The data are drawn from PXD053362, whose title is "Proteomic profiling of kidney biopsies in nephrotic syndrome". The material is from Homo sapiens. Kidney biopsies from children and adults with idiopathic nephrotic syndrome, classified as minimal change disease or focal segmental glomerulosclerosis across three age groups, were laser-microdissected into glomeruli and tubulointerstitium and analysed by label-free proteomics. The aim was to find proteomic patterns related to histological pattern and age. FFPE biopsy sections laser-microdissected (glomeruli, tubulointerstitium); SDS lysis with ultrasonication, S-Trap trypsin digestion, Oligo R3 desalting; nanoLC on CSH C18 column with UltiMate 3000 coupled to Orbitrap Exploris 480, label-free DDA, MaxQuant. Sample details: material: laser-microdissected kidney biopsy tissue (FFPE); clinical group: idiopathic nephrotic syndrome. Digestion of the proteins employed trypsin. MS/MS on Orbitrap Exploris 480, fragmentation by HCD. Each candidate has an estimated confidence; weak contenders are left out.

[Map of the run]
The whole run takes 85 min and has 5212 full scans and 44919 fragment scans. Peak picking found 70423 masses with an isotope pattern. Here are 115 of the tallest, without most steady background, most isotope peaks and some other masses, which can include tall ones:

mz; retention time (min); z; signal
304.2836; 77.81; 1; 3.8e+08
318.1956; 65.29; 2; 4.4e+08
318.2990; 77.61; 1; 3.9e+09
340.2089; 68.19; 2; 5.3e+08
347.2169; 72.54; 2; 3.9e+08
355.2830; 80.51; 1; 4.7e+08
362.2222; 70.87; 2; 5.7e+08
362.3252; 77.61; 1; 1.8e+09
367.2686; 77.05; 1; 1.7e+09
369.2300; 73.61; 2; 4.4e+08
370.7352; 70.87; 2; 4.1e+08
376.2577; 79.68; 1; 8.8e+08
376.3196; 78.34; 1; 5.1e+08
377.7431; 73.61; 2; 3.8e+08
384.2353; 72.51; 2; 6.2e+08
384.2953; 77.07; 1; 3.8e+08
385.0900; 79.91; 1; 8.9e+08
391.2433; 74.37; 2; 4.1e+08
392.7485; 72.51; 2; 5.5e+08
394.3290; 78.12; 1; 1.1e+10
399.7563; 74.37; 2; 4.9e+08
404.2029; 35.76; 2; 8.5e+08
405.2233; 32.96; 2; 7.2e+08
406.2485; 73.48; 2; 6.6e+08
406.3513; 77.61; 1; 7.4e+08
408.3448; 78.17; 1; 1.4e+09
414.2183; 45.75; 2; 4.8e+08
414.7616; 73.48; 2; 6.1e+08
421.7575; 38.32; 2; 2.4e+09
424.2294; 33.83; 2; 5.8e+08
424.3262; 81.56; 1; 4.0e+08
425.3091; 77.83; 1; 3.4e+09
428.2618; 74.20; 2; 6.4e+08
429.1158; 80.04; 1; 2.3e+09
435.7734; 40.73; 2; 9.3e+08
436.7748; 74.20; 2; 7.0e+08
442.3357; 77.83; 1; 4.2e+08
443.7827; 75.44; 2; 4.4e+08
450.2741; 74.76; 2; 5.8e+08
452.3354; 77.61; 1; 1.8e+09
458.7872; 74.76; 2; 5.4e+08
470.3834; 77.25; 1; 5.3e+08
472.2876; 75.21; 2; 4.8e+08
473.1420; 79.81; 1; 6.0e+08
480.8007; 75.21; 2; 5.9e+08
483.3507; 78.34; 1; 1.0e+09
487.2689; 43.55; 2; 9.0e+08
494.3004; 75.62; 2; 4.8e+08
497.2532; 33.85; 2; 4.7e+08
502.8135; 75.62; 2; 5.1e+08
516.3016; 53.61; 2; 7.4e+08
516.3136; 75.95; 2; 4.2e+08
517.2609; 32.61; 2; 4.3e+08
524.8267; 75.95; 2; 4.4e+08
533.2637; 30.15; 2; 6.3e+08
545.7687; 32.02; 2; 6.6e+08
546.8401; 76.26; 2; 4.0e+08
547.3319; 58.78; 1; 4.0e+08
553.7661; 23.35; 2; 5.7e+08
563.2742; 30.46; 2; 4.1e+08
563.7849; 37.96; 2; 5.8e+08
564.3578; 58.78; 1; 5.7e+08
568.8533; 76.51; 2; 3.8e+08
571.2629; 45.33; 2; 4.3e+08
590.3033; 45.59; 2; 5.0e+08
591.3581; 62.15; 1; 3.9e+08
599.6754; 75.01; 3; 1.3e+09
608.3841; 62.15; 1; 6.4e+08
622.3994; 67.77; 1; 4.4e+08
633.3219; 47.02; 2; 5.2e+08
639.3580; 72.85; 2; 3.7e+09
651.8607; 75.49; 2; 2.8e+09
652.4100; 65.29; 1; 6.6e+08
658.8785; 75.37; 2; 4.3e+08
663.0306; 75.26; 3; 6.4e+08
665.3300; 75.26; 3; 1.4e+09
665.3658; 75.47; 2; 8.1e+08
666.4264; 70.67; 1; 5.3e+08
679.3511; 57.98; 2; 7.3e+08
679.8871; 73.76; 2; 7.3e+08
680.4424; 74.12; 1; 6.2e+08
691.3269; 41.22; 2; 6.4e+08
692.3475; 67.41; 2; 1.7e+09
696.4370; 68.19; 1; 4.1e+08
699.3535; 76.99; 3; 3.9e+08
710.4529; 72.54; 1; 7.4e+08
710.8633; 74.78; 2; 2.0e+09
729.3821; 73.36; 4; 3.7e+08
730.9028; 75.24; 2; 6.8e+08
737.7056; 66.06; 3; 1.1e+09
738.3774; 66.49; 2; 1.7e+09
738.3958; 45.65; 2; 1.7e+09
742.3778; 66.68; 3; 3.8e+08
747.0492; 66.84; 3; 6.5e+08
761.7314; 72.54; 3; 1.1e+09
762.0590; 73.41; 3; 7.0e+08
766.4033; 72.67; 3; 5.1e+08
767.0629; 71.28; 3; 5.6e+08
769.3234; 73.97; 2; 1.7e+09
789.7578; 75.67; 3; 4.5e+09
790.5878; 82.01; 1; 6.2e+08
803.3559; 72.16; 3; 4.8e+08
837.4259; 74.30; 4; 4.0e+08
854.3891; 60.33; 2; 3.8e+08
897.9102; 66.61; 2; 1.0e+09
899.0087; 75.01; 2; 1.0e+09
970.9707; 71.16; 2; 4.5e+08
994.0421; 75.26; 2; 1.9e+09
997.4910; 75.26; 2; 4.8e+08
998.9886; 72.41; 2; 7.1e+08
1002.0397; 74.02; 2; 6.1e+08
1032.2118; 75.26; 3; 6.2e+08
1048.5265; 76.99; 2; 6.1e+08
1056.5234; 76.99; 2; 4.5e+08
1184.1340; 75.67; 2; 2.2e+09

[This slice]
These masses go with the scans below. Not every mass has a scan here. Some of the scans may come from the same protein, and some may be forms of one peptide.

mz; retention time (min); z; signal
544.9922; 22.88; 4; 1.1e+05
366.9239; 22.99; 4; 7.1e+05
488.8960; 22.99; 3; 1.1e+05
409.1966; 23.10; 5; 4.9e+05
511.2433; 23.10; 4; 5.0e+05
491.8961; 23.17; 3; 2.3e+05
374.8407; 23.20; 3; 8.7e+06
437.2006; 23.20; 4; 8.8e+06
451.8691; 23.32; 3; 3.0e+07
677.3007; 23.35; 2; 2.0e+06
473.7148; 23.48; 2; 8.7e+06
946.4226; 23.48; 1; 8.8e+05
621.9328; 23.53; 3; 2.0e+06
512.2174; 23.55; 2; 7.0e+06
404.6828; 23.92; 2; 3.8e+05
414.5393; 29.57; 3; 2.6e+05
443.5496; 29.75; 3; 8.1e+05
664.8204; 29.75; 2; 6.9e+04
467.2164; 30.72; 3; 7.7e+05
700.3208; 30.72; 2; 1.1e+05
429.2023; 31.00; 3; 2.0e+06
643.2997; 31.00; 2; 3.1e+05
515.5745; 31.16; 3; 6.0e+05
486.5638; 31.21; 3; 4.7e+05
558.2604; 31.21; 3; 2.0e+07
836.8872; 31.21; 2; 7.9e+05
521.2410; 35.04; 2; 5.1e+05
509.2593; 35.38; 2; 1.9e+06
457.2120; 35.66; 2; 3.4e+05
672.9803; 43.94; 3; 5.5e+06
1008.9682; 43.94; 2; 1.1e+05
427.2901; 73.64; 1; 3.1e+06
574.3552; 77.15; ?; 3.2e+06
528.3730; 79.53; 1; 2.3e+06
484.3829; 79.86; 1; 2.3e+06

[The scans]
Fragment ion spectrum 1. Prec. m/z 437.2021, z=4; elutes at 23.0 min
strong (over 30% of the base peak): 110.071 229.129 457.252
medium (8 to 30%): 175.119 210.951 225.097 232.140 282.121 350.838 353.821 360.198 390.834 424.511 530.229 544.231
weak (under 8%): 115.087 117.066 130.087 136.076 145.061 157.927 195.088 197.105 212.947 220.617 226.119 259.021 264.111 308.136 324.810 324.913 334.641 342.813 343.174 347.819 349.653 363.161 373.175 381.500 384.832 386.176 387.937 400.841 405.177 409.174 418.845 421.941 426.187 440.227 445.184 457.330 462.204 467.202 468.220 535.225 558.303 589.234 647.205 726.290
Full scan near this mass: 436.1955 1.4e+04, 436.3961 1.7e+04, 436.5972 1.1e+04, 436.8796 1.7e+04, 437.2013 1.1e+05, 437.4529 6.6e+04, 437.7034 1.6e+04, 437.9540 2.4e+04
ID: SGHSGYHHSHTTPQGR
Confidence in the match: 99%
Competing matches: nothing close
From: Filaggrin (FLG, P20930), a common contaminant
Explained peaks: y1 +R 175.119 | y2 +G 232.140 | y3 +Q 360.198 | y4 +P 457.252 | y4++ 229.129 | y5 +T 558.303 | b2 +SG 145.061 | b3 +H 282.121 | b6 +SGY 589.234 | b7 +H 726.290 | b10++ +HSH 544.231 | y3-NH3 343.174 | y4-NH3 440.227 | y4-NH3++ 220.617 | b3-H2O 264.111 | b10-H2O++ 535.225 | a2 117.066 | internal GH 195.088 | internal HS-CO 197.105 | internal HS 225.097 | internal PQ 226.119 | internal HSGY 445.184 | imm H 110.071 | imm Y 136.076

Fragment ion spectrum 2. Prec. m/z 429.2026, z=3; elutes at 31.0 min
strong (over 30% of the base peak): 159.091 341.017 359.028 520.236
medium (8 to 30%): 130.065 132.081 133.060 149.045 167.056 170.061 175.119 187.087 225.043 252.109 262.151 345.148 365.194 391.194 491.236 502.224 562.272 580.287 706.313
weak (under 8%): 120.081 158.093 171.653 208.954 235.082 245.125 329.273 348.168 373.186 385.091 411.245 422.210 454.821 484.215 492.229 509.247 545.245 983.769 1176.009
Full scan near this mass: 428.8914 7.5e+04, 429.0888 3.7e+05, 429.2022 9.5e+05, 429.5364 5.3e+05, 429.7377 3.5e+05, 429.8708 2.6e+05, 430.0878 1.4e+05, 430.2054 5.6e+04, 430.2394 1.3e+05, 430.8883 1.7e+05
ID: NHLGSAWEQ[+0.9840]SR
Confidence in the match: 99%
Competing matches: nothing close
From: Filaggrin (FLG, P20930), a common contaminant
Explained peaks: y1 +R 175.119 | y2 +S 262.151 | y3 +Q[+0.9840] 391.194 | y4 +E 520.236 | y5 +W 706.313 | b2 +NH 252.109 | b3 +L 365.194 | b4 +G 422.210 | b5 +S 509.247 | b6 +A 580.287 | y1-NH3 158.093 | y2-NH3 245.125 | y3-H2O 373.186 | y4-H2O 502.224 | y5-NH3++ 345.148 | b2-NH3 235.082 | b3-NH3 348.168 | b5-H2O 491.236 | b6-H2O 562.272 | imm W 159.091

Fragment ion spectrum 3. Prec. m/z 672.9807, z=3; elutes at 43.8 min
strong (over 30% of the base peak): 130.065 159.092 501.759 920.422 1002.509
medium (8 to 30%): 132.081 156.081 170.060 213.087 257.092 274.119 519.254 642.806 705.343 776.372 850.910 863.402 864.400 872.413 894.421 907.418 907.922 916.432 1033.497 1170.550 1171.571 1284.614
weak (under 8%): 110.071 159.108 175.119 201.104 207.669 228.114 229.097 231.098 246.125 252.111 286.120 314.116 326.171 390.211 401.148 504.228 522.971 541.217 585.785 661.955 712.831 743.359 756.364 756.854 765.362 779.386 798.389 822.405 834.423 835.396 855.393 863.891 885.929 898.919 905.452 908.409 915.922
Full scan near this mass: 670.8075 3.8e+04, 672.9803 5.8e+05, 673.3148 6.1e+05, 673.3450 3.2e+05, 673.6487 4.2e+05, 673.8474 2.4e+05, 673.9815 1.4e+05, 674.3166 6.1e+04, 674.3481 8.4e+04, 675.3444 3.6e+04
ID: WSGSASRN[+0.9840]HLGSAWEQSR
Confidence in the match: 90%
Competing matches: nothing close
From: Filaggrin (FLG, P20930), a common contaminant
Explained peaks: y1 +R 175.119 | y3 +QS 390.211 | y4 +E 519.254 | y6 +AW 776.372 | y7 +S 863.402 | y8 +G 920.422 | y9 +L 1033.497 | y10 +H 1170.550 | y10++ 585.785 | y16++ 872.413 | y17++ +S 915.922 | b2 +WS 274.119 | y12-NH3++ 712.831 | y13-NH3++ 756.364 | y15-NH3++ 835.396 | y16-NH3++ 863.891 | y17-NH3++ 907.418 | a2 246.125 | imm H 110.071 | imm W 159.092 | y17-NH3++ M+1 907.922 | y17++ M+1 916.432

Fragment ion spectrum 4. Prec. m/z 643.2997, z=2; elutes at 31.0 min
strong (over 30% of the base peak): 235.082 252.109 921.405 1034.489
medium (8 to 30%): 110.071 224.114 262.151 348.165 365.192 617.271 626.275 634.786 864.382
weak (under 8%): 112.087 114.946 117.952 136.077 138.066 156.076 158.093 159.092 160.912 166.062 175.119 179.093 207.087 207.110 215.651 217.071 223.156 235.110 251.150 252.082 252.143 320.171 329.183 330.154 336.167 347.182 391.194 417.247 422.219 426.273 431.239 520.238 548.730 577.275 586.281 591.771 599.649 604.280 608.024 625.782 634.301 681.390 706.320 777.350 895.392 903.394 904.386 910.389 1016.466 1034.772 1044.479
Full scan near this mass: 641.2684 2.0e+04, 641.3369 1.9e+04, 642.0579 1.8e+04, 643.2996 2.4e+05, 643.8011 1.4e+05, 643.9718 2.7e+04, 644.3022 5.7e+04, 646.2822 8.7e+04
The same neutral mass as scan 2, at another charge and at about the same time. Shared peaks include that scan's b2, b3, b4, y1, y2, y3, y4 and y5.
ID: NHLGSAWEQ[+0.9840]SR
Confidence in the match: 99%
Competing matches: nothing close
From: Filaggrin (FLG, P20930), a common contaminant
Explained peaks: y1 +R 175.119 | y2 +S 262.151 | y3 +Q[+0.9840] 391.194 | y4 +E 520.238 | y5 +W 706.320 | y6 +A 777.350 | y7 +S 864.382 | y8 +G 921.405 | y9 +L 1034.489 | y10++ +H 586.281 | b2 +NH 252.109 | b3 +L 365.192 | b4 +G 422.219 | y1-NH3 158.093 | y8-H2O 903.394 | y8-NH3 904.386 | y10-H2O++ 577.275 | b2-NH3 235.082 | b3-H2O 347.182 | b3-NH3 348.165 | a2 224.114 | p-NH3++ 634.786 | internal HL-CO 223.156 | internal HL 251.150 | internal LGSA 329.183 | imm H 110.071 | imm R-NH3 112.087 | imm W 159.092

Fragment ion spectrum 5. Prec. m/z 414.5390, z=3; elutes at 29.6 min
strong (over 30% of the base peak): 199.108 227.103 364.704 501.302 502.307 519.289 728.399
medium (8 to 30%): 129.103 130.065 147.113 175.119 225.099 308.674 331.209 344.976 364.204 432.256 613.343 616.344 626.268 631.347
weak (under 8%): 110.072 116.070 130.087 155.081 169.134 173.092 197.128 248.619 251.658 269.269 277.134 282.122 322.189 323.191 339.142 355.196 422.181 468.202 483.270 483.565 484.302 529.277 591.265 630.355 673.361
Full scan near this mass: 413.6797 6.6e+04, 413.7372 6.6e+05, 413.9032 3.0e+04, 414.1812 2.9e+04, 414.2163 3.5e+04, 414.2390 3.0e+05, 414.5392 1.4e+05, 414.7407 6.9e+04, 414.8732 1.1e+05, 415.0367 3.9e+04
ID: SHGWTGPSTGVR
Confidence in the match: 99%
Competing matches: nothing close
From: Filaggrin (FLG, P20930), a common contaminant
Explained peaks: y1 +R 175.119 | y3 +GV 331.209 | y4 +T 432.256 | y5 +S 519.289 | y6 +P 616.344 | y6++ 308.674 | y7 +G 673.361 | b2 +SH 225.099 | b3 +G 282.122 | b4 +W 468.202 | b6 +TG 626.268 | imm H 110.072

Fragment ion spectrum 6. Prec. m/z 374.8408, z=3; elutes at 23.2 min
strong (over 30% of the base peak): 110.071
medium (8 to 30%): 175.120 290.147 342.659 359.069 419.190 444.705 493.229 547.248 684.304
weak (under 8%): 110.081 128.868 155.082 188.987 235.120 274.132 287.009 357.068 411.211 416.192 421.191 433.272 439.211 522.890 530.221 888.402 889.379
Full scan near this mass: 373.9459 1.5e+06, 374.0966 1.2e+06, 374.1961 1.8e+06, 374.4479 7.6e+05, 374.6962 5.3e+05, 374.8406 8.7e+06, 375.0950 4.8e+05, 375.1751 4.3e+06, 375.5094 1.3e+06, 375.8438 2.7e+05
ID: HPGFHQEDR
Confidence in the match: 99%
Competing matches: nothing close
From: Filaggrin (FLG, P20930), a common contaminant
Explained peaks: y1 +R 175.120 | y2 +D 290.147 | y3 +E 419.190 | y4 +Q 547.248 | y4++ 274.132 | y5 +H 684.304 | y5++ 342.659 | y6++ +F 416.192 | y7 +G 888.402 | y7++ 444.705 | y8++ +P 493.229 | b2 +HP 235.120 | b4 +GF 439.211 | y4-NH3 530.221 | internal PG 155.082 | imm H 110.071

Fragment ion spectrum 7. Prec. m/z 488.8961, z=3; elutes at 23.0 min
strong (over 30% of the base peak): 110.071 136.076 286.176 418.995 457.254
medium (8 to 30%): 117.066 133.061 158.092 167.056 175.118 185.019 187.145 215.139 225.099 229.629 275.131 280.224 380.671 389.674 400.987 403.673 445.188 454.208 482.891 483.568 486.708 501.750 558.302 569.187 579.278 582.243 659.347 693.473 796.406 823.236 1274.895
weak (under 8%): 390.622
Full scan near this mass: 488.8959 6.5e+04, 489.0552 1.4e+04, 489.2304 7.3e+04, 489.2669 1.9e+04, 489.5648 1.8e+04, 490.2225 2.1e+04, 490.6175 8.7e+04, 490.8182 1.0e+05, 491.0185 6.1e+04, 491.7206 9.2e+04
Relative to scan 1, the neutral mass is about 281.11 Da lighter. Recurring here: scan 1's y1, y4 and y5. Shifted by that mass, divided by the ion's charge: scan 1's b7 to 445.188 (b4 here), b10++ to 403.673 (b7++ here).
ID: SGYHHSHTTPQGR
Confidence in the match: 99%
Competing matches: nothing close
From: Filaggrin (FLG, P20930), a common contaminant
Explained peaks: y1 +R 175.118 | y4 +PQG 457.254 | y5 +T 558.302 | y6 +T 659.347 | y7 +H 796.406 | y10++ +HHS 579.278 | b4 445.188 | b5 +H 582.243 | b7++ +SH 403.673 | y1-NH3 158.092 | y9-H2O++ 501.750 | a2 117.066 | p-H2O+++ 482.891 | internal HS 225.099 | imm H 110.071 | imm Y 136.076

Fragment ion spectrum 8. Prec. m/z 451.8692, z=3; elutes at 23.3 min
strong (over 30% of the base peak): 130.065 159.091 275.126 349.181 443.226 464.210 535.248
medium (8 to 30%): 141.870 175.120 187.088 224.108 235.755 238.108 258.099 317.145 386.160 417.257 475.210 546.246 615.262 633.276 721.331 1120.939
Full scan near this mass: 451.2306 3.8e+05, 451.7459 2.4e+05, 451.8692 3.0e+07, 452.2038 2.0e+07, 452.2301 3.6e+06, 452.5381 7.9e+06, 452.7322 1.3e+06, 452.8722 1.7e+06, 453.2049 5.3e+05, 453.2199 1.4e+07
ID: HHEAASWADSSR
Confidence in the match: 99%
Competing matches: nothing close
From: Filaggrin (FLG, P20930), a common contaminant
Explained peaks: y1 +R 175.120 | y3 +SS 349.181 | y4 +D 464.210 | y5 +A 535.248 | y6 +W 721.331 | b2 +HH 275.126 | b4 +EA 475.210 | b4++ 238.108 | b5 +A 546.246 | b6 +S 633.276 | b6++ 317.145 | b3-H2O 386.160 | b6-H2O 615.262 | imm W 159.091

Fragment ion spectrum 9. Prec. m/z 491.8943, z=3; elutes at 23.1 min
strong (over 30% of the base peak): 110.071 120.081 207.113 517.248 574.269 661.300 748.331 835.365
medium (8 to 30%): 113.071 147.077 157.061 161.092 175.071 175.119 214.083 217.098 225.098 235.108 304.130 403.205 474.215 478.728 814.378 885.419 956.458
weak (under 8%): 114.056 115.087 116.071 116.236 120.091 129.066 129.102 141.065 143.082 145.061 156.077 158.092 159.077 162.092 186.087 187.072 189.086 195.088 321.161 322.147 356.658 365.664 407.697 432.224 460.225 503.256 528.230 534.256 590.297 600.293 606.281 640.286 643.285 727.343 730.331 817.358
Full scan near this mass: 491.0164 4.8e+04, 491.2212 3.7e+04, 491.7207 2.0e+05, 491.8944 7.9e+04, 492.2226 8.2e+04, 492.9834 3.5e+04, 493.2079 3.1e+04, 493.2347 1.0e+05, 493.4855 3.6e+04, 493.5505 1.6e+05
ID: TSSGGQAASSHEQAR
Confidence in the match: 90%
Competing matches: nothing close
From: Filaggrin (FLG, P20930), a common contaminant
Explained peaks: y1 +R 175.119 | y4 +EQA 503.256 | y6 +SH 727.343 | y7 +S 814.378 | y7++ 407.697 | y8 +A 885.419 | y9 +A 956.458 | y9++ 478.728 | y13++ 643.285 | b2 +TS 189.086 | y1-NH3 158.092 | y10-NH3++ 534.256 | a2 161.092 | imm H 110.071

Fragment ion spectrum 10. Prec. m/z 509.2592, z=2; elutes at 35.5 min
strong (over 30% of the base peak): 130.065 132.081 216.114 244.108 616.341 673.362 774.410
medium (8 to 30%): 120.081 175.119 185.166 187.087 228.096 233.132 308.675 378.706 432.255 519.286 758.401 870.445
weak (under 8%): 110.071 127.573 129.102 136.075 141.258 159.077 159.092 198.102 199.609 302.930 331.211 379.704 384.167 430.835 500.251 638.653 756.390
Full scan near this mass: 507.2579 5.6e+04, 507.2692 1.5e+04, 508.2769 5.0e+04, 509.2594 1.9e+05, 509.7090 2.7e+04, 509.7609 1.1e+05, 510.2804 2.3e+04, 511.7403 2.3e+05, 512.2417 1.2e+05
Compared with scan 5, this peptide measures about 224.09 Da lighter. Recurring here: that scan's y1, y3, y4, y5, y6, y6++ and y7. Shifted by that mass: scan 5's b4 to 244.108 (b2 here).
ID: GWTGPSTGVR
Confidence in the match: 99%
Competing matches: nothing close
From: Filaggrin (FLG, P20930), a common contaminant
Explained peaks: y1 +R 175.119 | y3 +GV 331.211 | y4 +T 432.255 | y5 +S 519.286 | y6 +P 616.341 | y6++ 308.675 | y7 +G 673.362 | y8 +T 774.410 | b2 +GW 244.108 | y8-H2O 756.390 | y8-H2O++ 378.706 | b4-H2O 384.167 | a2 216.114 | p-H2O++ 500.251 | internal TG 159.077 | imm W 159.092

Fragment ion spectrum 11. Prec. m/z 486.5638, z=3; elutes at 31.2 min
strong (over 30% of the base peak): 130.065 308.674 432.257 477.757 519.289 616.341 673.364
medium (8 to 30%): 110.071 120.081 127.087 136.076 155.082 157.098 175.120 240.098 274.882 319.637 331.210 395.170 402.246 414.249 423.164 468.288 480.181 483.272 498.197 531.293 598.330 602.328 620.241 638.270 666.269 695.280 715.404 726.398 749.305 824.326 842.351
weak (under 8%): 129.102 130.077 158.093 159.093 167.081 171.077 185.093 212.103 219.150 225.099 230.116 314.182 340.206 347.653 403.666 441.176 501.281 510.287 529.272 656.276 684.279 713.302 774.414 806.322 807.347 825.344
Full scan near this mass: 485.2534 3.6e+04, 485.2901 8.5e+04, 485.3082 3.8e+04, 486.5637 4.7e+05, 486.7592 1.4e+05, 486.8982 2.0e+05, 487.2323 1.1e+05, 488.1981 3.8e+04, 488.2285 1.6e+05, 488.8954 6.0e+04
Against scan 5, this peptide measures about 216.07 Da heavier. The peaks in common include that scan's y1, y3, y4, y5, y6, y6++ and y7. Moved by the same mass: that scan's b2 to 441.176 (b4 here), b3 to 498.197 (b5 here), b4 to 684.279 (b6 here), b6 to 842.351 (b8 here).
ID: ESSHGWTGPSTGVR
Confidence in the match: 99%
Competing matches: nothing close
From: Filaggrin (FLG, P20930), a common contaminant
Explained peaks: y1 +R 175.120 | y3 +GV 331.210 | y4 +T 432.257 | y5 +S 519.289 | y6 +P 616.341 | y6++ 308.674 | y7 +G 673.364 | y8 +T 774.414 | b4 441.176 | b5 +G 498.197 | b6 +W 684.279 | b8 +TG 842.351 | y1-NH3 158.093 | y3-NH3 314.182 | y4-H2O 414.249 | y5-H2O 501.281 | y6-H2O 598.330 | b4-H2O 423.164 | b5-H2O 480.181 | b6-H2O 666.269 | b8-H2O 824.326 | a6 656.276 | internal GP-CO 127.087 | internal GV-CO 129.102 | internal GP 155.082 | internal GV 157.098 | internal PS-H2O 167.081 | internal PS 185.093 | internal SH 225.099 | imm H 110.071 | imm W 159.093

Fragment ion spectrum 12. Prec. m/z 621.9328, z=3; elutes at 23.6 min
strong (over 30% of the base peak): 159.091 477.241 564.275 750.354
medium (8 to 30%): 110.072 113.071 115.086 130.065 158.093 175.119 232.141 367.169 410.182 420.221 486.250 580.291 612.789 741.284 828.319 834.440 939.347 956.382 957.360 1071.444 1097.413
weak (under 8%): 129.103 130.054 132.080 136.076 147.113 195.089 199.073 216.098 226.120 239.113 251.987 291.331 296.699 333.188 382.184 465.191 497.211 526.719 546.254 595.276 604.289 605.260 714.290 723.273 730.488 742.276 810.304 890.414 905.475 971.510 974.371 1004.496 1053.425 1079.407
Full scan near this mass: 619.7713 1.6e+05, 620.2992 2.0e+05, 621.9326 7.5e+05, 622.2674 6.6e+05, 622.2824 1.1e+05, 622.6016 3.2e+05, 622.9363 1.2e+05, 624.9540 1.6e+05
ID: SEGHSEDSERWSGSASR
Confidence in the match: 90%
Competing matches: nothing close
From: Filaggrin (FLG, P20930), a common contaminant
Explained peaks: y1 +R 175.119 | y3 +AS 333.188 | y4 +S 420.221 | y5 +G 477.241 | y6 +S 564.275 | y7 +W 750.354 | y1-NH3 158.093 | y7-NH3++ 367.169 | b2-H2O 199.073 | b10-NH3 1097.413 | internal GH 195.089 | internal GSA 216.098 | imm H 110.072 | imm W 159.091

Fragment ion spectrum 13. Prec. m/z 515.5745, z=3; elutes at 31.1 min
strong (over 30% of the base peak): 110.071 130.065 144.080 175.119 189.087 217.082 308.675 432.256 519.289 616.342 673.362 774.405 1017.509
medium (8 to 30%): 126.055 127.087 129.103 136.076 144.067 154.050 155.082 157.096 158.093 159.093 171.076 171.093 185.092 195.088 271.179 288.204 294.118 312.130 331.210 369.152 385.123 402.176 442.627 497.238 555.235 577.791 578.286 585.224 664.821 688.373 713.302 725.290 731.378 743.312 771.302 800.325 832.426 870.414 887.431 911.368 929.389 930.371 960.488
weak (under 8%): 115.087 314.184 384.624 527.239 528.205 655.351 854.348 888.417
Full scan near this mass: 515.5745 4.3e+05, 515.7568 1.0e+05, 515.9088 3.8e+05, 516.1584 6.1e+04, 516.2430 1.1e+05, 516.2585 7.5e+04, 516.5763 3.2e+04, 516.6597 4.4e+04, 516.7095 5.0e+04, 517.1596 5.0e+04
Against scan 11, the neutral mass is about 87.03 Da heavier. Recurring here: scan 11's y1, y3, y4, y5, y6, y6++, y7 and y8. Shifted by that mass: scan 11's b4 to 528.205 (b5 here), b5 to 585.224 (b6 here), b6 to 771.302 (b7 here).
ID: SESSHGWTGPSTGVR
Confidence in the match: 99%
Competing matches: nothing close
From: Filaggrin (FLG, P20930), a common contaminant
Explained peaks: y1 +R 175.119 | y3 +GV 331.210 | y4 +T 432.256 | y5 +S 519.289 | y6 +P 616.342 | y6++ 308.675 | y7 +G 673.362 | y8 +T 774.405 | y9 +W 960.488 | y10 +G 1017.509 | y11++ +H 577.791 | y13++ +SS 664.821 | b2 +SE 217.082 | b5 +SSH 528.205 | b6 +G 585.224 | b7 +W 771.302 | y1-NH3 158.093 | y3-NH3 314.184 | y7-H2O 655.351 | b8-H2O 854.348 | b9-H2O 911.368 | a2 189.087 | a7 743.312 | internal GP-CO 127.087 | internal GV-CO 129.103 | internal GP 155.082 | internal GV 157.096 | internal PS 185.092 | internal HG 195.088 | internal SSH-H2O 294.118 | internal SSH 312.130 | internal SSHG 369.152 | internal GWTG 402.176 | imm H 110.071 | imm W 159.093

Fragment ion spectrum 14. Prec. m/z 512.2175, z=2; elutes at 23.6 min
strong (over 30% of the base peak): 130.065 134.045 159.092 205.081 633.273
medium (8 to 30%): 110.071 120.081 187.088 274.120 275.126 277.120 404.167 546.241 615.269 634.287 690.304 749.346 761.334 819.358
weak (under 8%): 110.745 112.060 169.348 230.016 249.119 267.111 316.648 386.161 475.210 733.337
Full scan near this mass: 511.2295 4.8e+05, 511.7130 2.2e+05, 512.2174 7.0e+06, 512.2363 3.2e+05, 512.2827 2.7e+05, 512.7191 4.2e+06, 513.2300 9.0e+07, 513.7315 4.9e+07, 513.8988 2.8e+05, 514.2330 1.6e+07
Relative to scan 8, the neutral mass is about 330.17 Da lighter. The peaks in common include that scan's b2, b4, b5 and b6. Moved by the same mass: scan 8's y4 to 134.045 (y1 here), y5 to 205.081 (y2 here).
ID: HHEAASWAD
Confidence in the match: 99%
Competing matches: nothing close
From: Filaggrin (FLG, P20930), a common contaminant
Explained peaks: y1 +D 134.045 | y2 +A 205.081 | b2 +HH 275.126 | b3 +E 404.167 | b4 +A 475.210 | b5 +A 546.241 | b6 +S 633.273 | b7 +W 819.358 | b3-H2O 386.161 | b6-H2O 615.269 | internal HE 267.111 | internal SW 274.120 | imm H 110.071 | imm W 159.092

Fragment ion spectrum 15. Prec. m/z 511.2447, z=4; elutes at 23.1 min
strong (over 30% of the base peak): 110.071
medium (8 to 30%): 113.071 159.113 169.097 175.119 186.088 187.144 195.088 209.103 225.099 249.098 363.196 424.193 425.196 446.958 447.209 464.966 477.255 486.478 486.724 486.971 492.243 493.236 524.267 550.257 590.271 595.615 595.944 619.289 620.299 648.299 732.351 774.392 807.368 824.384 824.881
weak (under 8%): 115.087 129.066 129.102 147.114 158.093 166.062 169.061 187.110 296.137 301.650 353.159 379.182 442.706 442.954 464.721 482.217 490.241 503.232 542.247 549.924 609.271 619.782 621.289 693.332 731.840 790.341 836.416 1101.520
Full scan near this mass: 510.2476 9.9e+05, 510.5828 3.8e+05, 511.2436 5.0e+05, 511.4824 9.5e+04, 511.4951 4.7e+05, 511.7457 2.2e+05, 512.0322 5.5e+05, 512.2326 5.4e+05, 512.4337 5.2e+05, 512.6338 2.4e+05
ID: VSAHGQAGPHQQSHQESTR
Confidence in the match: 99%
Competing matches: nothing close
From: Filaggrin (FLG, P20930), a common contaminant
Explained peaks: y1 +R 175.119 | y3 +ST 363.196 | y4 +E 492.243 | y5 +Q 620.299 | y6++ +H 379.182 | y8++ +QS 486.724 | y10++ +HQ 619.289 | y13++ +AGP 731.840 | y15++ +GQ 824.384 | y15+++ 549.924 | y16+++ +H 595.615 | y16++++ 446.958 | y17++++ +A 464.721 | y18+++ +S 648.299 | y18++++ 486.478 | b2 +VS 187.110 | y1-NH3 158.093 | y5-H2O++ 301.650 | y9-NH3++ 542.247 | b2-H2O 169.097 | a2 159.113 | internal AG 129.066 | internal GQ 186.088 | internal HG 195.088 | internal AH 209.103 | internal SH 225.099 | internal SAH 296.137 | internal QSH 353.159 | imm H 110.071 | y16++++ M+1 447.209 | y15+++ M+1 550.257 | y16+++ M+1 595.944 | y15++ M+1 824.881

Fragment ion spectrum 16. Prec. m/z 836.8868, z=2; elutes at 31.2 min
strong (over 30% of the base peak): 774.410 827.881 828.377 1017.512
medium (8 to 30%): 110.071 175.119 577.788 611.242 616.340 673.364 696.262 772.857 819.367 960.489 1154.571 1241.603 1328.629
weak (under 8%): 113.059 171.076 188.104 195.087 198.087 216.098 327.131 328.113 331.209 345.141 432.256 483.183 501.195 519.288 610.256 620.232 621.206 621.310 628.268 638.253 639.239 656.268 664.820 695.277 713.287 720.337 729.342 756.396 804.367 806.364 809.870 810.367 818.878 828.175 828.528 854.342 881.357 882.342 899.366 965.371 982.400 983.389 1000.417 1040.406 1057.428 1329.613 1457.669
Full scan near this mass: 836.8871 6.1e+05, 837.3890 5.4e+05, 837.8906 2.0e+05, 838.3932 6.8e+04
Relative to scan 13, this peptide measures about 128.06 Da heavier. The peaks in common include that scan's y5, y6, y7, y8, y9, y10, y11++ and y13++. Moved by the same mass: scan 13's b2 to 345.141 (b3 here), b5 to 656.268 (b6 here), b6 to 713.287 (b7 here), b7 to 899.366 (b8 here).
ID: QSESSHGWTGPSTGVR
Confidence in the match: 99%
Competing matches: nothing close
From: Filaggrin (FLG, P20930), a common contaminant
Explained peaks: y1 +R 175.119 | y3 +GV 331.209 | y4 +T 432.256 | y5 +S 519.288 | y6 +P 616.340 | y7 +G 673.364 | y8 +T 774.410 | y9 +W 960.489 | y10 +G 1017.512 | y11 +H 1154.571 | y11++ 577.788 | y12 +S 1241.603 | y12++ 621.310 | y13 +S 1328.629 | y13++ 664.820 | y14 +E 1457.669 | y14++ 729.342 | y15++ +S 772.857 | b2 +QS 216.098 | b3 +E 345.141 | b6 +SSH 656.268 | b7 +G 713.287 | b8 +W 899.366 | b9 +T 1000.417 | b10 +G 1057.428 | y8-H2O 756.396 | y14-H2O++ 720.337 | b2-H2O 198.087 | b3-H2O 327.131 | b3-NH3 328.113 | b5-H2O 501.195 | b6-H2O 638.253 | b6-NH3 639.239 | b7-H2O 695.277 | b7-NH3 696.262 | b8-H2O 881.357 | b8-NH3 882.342 | b9-H2O 982.400 | b9-NH3 983.389 | b10-NH3 1040.406 | a2 188.104 | a6 628.268 | p-H2O++ 827.881 | p-NH3++ 828.377 | internal HG 195.087 | imm H 110.071

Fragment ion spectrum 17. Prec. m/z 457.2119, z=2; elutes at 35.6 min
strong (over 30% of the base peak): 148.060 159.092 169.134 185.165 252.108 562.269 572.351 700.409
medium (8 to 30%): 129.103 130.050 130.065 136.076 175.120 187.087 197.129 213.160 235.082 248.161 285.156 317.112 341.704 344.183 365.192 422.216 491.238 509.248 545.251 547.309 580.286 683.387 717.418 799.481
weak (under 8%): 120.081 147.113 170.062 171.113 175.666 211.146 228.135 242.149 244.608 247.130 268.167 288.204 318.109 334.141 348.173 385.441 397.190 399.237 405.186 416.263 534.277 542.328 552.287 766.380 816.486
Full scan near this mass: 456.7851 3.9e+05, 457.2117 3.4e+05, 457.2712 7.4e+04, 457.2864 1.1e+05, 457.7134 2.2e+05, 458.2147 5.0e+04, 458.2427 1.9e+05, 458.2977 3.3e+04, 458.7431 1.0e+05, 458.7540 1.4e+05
Against scan 4, this peptide measures about 372.18 Da lighter. Shared peaks include scan 4's b2, b3 and b4. Moved by the same mass: that scan's y4 to 148.060 (y1 here), y5 to 334.141 (y2 here).
ID: NHLGSAWE
Confidence in the match: 99%
Competing matches: nothing close
From: Filaggrin (FLG, P20930), a common contaminant
Explained peaks: y1 +E 148.060 | y2 +W 334.141 | b2 +NH 252.108 | b3 +L 365.192 | b4 +G 422.216 | b5 +S 509.248 | b6 +A 580.286 | y1-H2O 130.050 | b2-NH3 235.082 | b4-NH3 405.186 | b5-H2O 491.238 | b6-H2O 562.269 | a6 552.287 | internal LG 171.113 | imm W 159.092

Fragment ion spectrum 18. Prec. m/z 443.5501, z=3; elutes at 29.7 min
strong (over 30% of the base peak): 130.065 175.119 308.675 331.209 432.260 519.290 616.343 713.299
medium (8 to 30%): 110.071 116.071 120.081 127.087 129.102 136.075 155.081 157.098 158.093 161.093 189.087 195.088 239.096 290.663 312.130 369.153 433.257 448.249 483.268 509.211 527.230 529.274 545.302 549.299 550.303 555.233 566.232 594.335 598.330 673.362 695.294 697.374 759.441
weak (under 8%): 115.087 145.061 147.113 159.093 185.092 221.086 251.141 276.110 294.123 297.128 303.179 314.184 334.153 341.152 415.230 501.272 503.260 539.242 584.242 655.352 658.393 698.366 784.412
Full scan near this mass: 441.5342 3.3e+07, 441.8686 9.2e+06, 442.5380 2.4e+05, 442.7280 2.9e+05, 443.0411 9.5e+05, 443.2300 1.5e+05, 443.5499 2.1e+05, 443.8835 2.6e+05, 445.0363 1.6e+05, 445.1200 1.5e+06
Relative to scan 5, this peptide measures about 87.03 Da heavier. Shared peaks include scan 5's y1, y3, y4, y5, y6, y6++ and y7. Moved by the same mass: scan 5's b2 to 312.130 (b3 here), b3 to 369.153 (b4 here), b4 to 555.233 (b5 here), b6 to 713.299 (b7 here).
ID: SSHGWTGPSTGVR
Confidence in the match: 99%
Competing matches: nothing close
From: Filaggrin (FLG, P20930), a common contaminant
Explained peaks: y1 +R 175.119 | y3 +GV 331.209 | y4 +T 432.260 | y5 +S 519.290 | y6 +P 616.343 | y6++ 308.675 | y7 +G 673.362 | b3 +SSH 312.130 | b4 +G 369.153 | b5 +W 555.233 | b7 +TG 713.299 | y1-NH3 158.093 | y3-NH3 314.184 | y4-NH3 415.230 | y5-H2O++ 251.141 | y6-H2O 598.330 | y7-H2O 655.352 | b3-H2O 294.123 | b7-H2O 695.294 | internal GP-CO 127.087 | internal GV-CO 129.102 | internal GP 155.081 | internal GV 157.098 | internal ST-CO 161.093 | internal PS 185.092 | internal ST 189.087 | internal HG 195.088 | imm H 110.071 | imm W 159.093

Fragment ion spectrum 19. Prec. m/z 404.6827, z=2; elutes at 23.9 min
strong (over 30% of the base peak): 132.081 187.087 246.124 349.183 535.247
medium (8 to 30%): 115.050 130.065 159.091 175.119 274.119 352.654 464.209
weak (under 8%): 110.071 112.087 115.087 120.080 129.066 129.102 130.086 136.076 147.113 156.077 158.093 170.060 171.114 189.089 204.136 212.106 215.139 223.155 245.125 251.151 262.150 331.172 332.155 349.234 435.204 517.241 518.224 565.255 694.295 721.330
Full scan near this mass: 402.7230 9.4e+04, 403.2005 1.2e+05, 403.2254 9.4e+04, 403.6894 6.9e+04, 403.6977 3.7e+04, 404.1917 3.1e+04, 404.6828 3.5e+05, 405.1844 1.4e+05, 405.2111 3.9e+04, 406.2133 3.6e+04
Compared with scan 8, this peptide measures about 545.23 Da lighter. The peaks in common include scan 8's y1, y3, y4, y5 and y6.
ID: SWADSSR
Confidence in the match: 99%
Competing matches: nothing close
From: Filaggrin (FLG, P20930), a common contaminant
Explained peaks: y1 +R 175.119 | y2 +S 262.150 | y3 +S 349.183 | y4 +D 464.209 | y5 +A 535.247 | y6 +W 721.330 | b2 +SW 274.119 | y1-NH3 158.093 | y2-NH3 245.125 | y3-H2O 331.172 | y3-NH3 332.155 | y5-H2O 517.241 | y5-NH3 518.224 | y6-NH3++ 352.654 | a2 246.124 | imm R-NH3 112.087 | imm W 159.091

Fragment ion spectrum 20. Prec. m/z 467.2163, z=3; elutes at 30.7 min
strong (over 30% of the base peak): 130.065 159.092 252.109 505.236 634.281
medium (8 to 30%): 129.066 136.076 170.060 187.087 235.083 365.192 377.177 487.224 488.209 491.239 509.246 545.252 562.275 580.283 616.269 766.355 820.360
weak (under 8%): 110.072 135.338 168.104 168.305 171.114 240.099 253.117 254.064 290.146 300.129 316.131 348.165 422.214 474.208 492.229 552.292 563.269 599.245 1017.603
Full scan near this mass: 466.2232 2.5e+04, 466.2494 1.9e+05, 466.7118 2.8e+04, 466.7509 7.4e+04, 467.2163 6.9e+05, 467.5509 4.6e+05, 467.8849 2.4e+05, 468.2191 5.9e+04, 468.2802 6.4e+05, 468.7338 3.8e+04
Against scan 17, the neutral mass is about 486.22 Da heavier. The peaks in common include that scan's b2, b3, b4, b5 and b6. Shifted by that mass: that scan's y1 to 634.281 (y5 here), y2 to 820.360 (y6 here).
ID: NHLGSAWEQSRD
Confidence in the match: 99%
Competing matches: nothing close
From: Filaggrin (FLG, P20930), a common contaminant
Explained peaks: y2 +RD 290.146 | y3 +S 377.177 | y4 +Q 505.236 | y5 +E 634.281 | y6 +W 820.360 | b2 +NH 252.109 | b3 +L 365.192 | b4 +G 422.214 | b5 +S 509.246 | b6 +A 580.283 | b7 +W 766.355 | y4-H2O 487.224 | y4-NH3 488.209 | y5-H2O 616.269 | b2-NH3 235.083 | b3-NH3 348.165 | b5-H2O 491.239 | b6-H2O 562.275 | a6 552.292 | internal LG 171.114 | internal WE 316.131 | imm H 110.072 | imm W 159.092

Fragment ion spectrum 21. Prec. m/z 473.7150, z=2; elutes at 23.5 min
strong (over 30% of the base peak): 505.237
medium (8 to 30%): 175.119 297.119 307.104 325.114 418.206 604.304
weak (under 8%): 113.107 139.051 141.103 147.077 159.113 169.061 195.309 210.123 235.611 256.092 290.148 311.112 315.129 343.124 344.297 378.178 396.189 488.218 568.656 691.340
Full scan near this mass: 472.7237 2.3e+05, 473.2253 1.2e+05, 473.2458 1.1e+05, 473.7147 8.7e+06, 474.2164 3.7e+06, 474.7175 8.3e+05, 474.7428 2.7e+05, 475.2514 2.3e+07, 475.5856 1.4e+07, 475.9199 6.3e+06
ID: [-17.0265]-QGSSVSQDR
Confidence in the match: 99%
Competing matches: nothing close
From: Filaggrin (FLG, P20930), a common contaminant
Explained peaks: y1 +R 175.119 | y2 +D 290.148 | y3 +Q 418.206 | y4 +S 505.237 | y5 +V 604.304 | y6 +S 691.340 | b2 +[-17.0265]-QG 169.061 | b3 +S 256.092 | b4 +S 343.124 | y4-NH3 488.218 | b4-H2O 325.114 | a4 315.129

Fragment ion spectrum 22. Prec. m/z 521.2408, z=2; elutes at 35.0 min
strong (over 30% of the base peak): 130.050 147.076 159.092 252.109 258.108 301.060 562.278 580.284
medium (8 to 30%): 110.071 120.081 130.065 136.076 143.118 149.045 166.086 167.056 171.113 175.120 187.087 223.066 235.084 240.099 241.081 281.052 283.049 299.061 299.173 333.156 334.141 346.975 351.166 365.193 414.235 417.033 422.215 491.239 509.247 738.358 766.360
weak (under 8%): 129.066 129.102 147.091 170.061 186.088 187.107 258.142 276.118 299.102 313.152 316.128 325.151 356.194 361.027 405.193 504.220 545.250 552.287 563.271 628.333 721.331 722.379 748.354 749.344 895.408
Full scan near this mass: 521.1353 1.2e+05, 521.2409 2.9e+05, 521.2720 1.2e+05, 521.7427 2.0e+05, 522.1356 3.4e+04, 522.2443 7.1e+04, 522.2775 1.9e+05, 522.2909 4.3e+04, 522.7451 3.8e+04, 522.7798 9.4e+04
Compared with scan 17, this peptide measures about 128.06 Da heavier. Recurring here: that scan's b2, b3, b4, b5 and b6. Shifted by that mass: scan 17's y1 to 276.118 (y2 here).
ID: NHLGSAWEQ
Confidence in the match: 99%
Competing matches: nothing close
From: Filaggrin (FLG, P20930), a common contaminant
Explained peaks: y1 +Q 147.076 | y2 +E 276.118 | b2 +NH 252.109 | b3 +L 365.193 | b4 +G 422.215 | b5 +S 509.247 | b6 +A 580.284 | b7 +W 766.360 | b8 +E 895.408 | y1-H2O 129.066 | y1-NH3 130.050 | y2-H2O 258.108 | b2-NH3 235.084 | b4-NH3 405.193 | b5-H2O 491.239 | b6-H2O 562.278 | b7-H2O 748.354 | a6 552.287 | internal LG-CO 143.118 | internal LG 171.113 | internal WE 316.128 | imm H 110.071 | imm W 159.092

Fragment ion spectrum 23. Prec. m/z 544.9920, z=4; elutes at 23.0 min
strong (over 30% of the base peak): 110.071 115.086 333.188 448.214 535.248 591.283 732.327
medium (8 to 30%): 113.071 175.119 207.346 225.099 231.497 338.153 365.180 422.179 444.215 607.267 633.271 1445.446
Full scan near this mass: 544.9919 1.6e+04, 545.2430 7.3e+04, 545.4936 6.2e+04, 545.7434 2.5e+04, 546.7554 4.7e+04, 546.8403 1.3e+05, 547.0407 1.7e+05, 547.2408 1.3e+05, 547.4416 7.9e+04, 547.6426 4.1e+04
ID: SGHSGSHHSHTTSQ[+0.9840]GRSDASR
Confidence in the match: 85%
Competing matches: nothing close
From: Filaggrin (FLG, P20930), a common contaminant
Explained peaks: y1 +R 175.119 | y3 +AS 333.188 | y4 +D 448.214 | y5 +S 535.248 | internal HS 225.099 | imm H 110.071

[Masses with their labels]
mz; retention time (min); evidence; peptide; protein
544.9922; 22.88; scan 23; SGHSGSHHSHTTSQ[+0.9840]GRSDASR; FLG, a contaminant
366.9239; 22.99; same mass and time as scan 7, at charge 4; SGYHHSHTTPQGR; FLG, a contaminant
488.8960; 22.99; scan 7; SGYHHSHTTPQGR; FLG, a contaminant
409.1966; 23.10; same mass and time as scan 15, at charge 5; VSAHGQAGPHQQSHQESTR; FLG, a contaminant
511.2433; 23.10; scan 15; VSAHGQAGPHQQSHQESTR; FLG, a contaminant
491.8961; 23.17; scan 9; TSSGGQAASSHEQAR; FLG, a contaminant
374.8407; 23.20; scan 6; HPGFHQEDR; FLG, a contaminant
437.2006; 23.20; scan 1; SGHSGYHHSHTTPQGR; FLG, a contaminant
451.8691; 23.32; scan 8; HHEAASWADSSR; FLG, a contaminant
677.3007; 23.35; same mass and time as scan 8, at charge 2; HHEAASWADSSR; FLG, a contaminant
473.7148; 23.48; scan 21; [-17.0265]-QGSSVSQDR; FLG, a contaminant
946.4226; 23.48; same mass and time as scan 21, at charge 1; [-17.0265]-QGSSVSQDR; FLG, a contaminant
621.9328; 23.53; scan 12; SEGHSEDSERWSGSASR; FLG, a contaminant
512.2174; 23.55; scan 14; HHEAASWAD; FLG, a contaminant
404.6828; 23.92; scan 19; SWADSSR; FLG, a contaminant
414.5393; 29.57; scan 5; SHGWTGPSTGVR; FLG, a contaminant
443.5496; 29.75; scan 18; SSHGWTGPSTGVR; FLG, a contaminant
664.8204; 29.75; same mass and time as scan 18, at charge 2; SSHGWTGPSTGVR; FLG, a contaminant
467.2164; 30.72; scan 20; NHLGSAWEQSRD; FLG, a contaminant
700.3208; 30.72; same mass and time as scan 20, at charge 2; NHLGSAWEQSRD; FLG, a contaminant
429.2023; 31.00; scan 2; NHLGSAWEQ[+0.9840]SR; FLG, a contaminant
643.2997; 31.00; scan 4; NHLGSAWEQ[+0.9840]SR; FLG, a contaminant
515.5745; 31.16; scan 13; SESSHGWTGPSTGVR; FLG, a contaminant
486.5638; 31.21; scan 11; ESSHGWTGPSTGVR; FLG, a contaminant
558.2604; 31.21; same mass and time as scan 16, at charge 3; QSESSHGWTGPSTGVR; FLG, a contaminant
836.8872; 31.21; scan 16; QSESSHGWTGPSTGVR; FLG, a contaminant
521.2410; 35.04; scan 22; NHLGSAWEQ; FLG, a contaminant
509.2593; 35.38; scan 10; GWTGPSTGVR; FLG, a contaminant
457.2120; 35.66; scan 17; NHLGSAWE; FLG, a contaminant
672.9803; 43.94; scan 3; WSGSASRN[+0.9840]HLGSAWEQSR; FLG, a contaminant
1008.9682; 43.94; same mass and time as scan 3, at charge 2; WSGSASRN[+0.9840]HLGSAWEQSR; FLG, a contaminant
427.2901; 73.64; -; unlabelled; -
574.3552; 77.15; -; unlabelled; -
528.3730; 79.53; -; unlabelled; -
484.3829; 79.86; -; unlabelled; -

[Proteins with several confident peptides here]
- Scans 1, 2, 3, 4, 5, 6, 7, 8, 9, 10, 11, 12, 13, 14, 15, 16, 17, 18, 19, 20, 21, 22 and 23: 22 peptides of Filaggrin (FLG, P20930), a common contaminant. These scans cover residues 802-817, 864-884, 952-968, 1012-1026, 1237-1248, 1308-1316, 1512-1527, 1590-1598, 1734-1752 and 1934-1952 of its 4061 residues.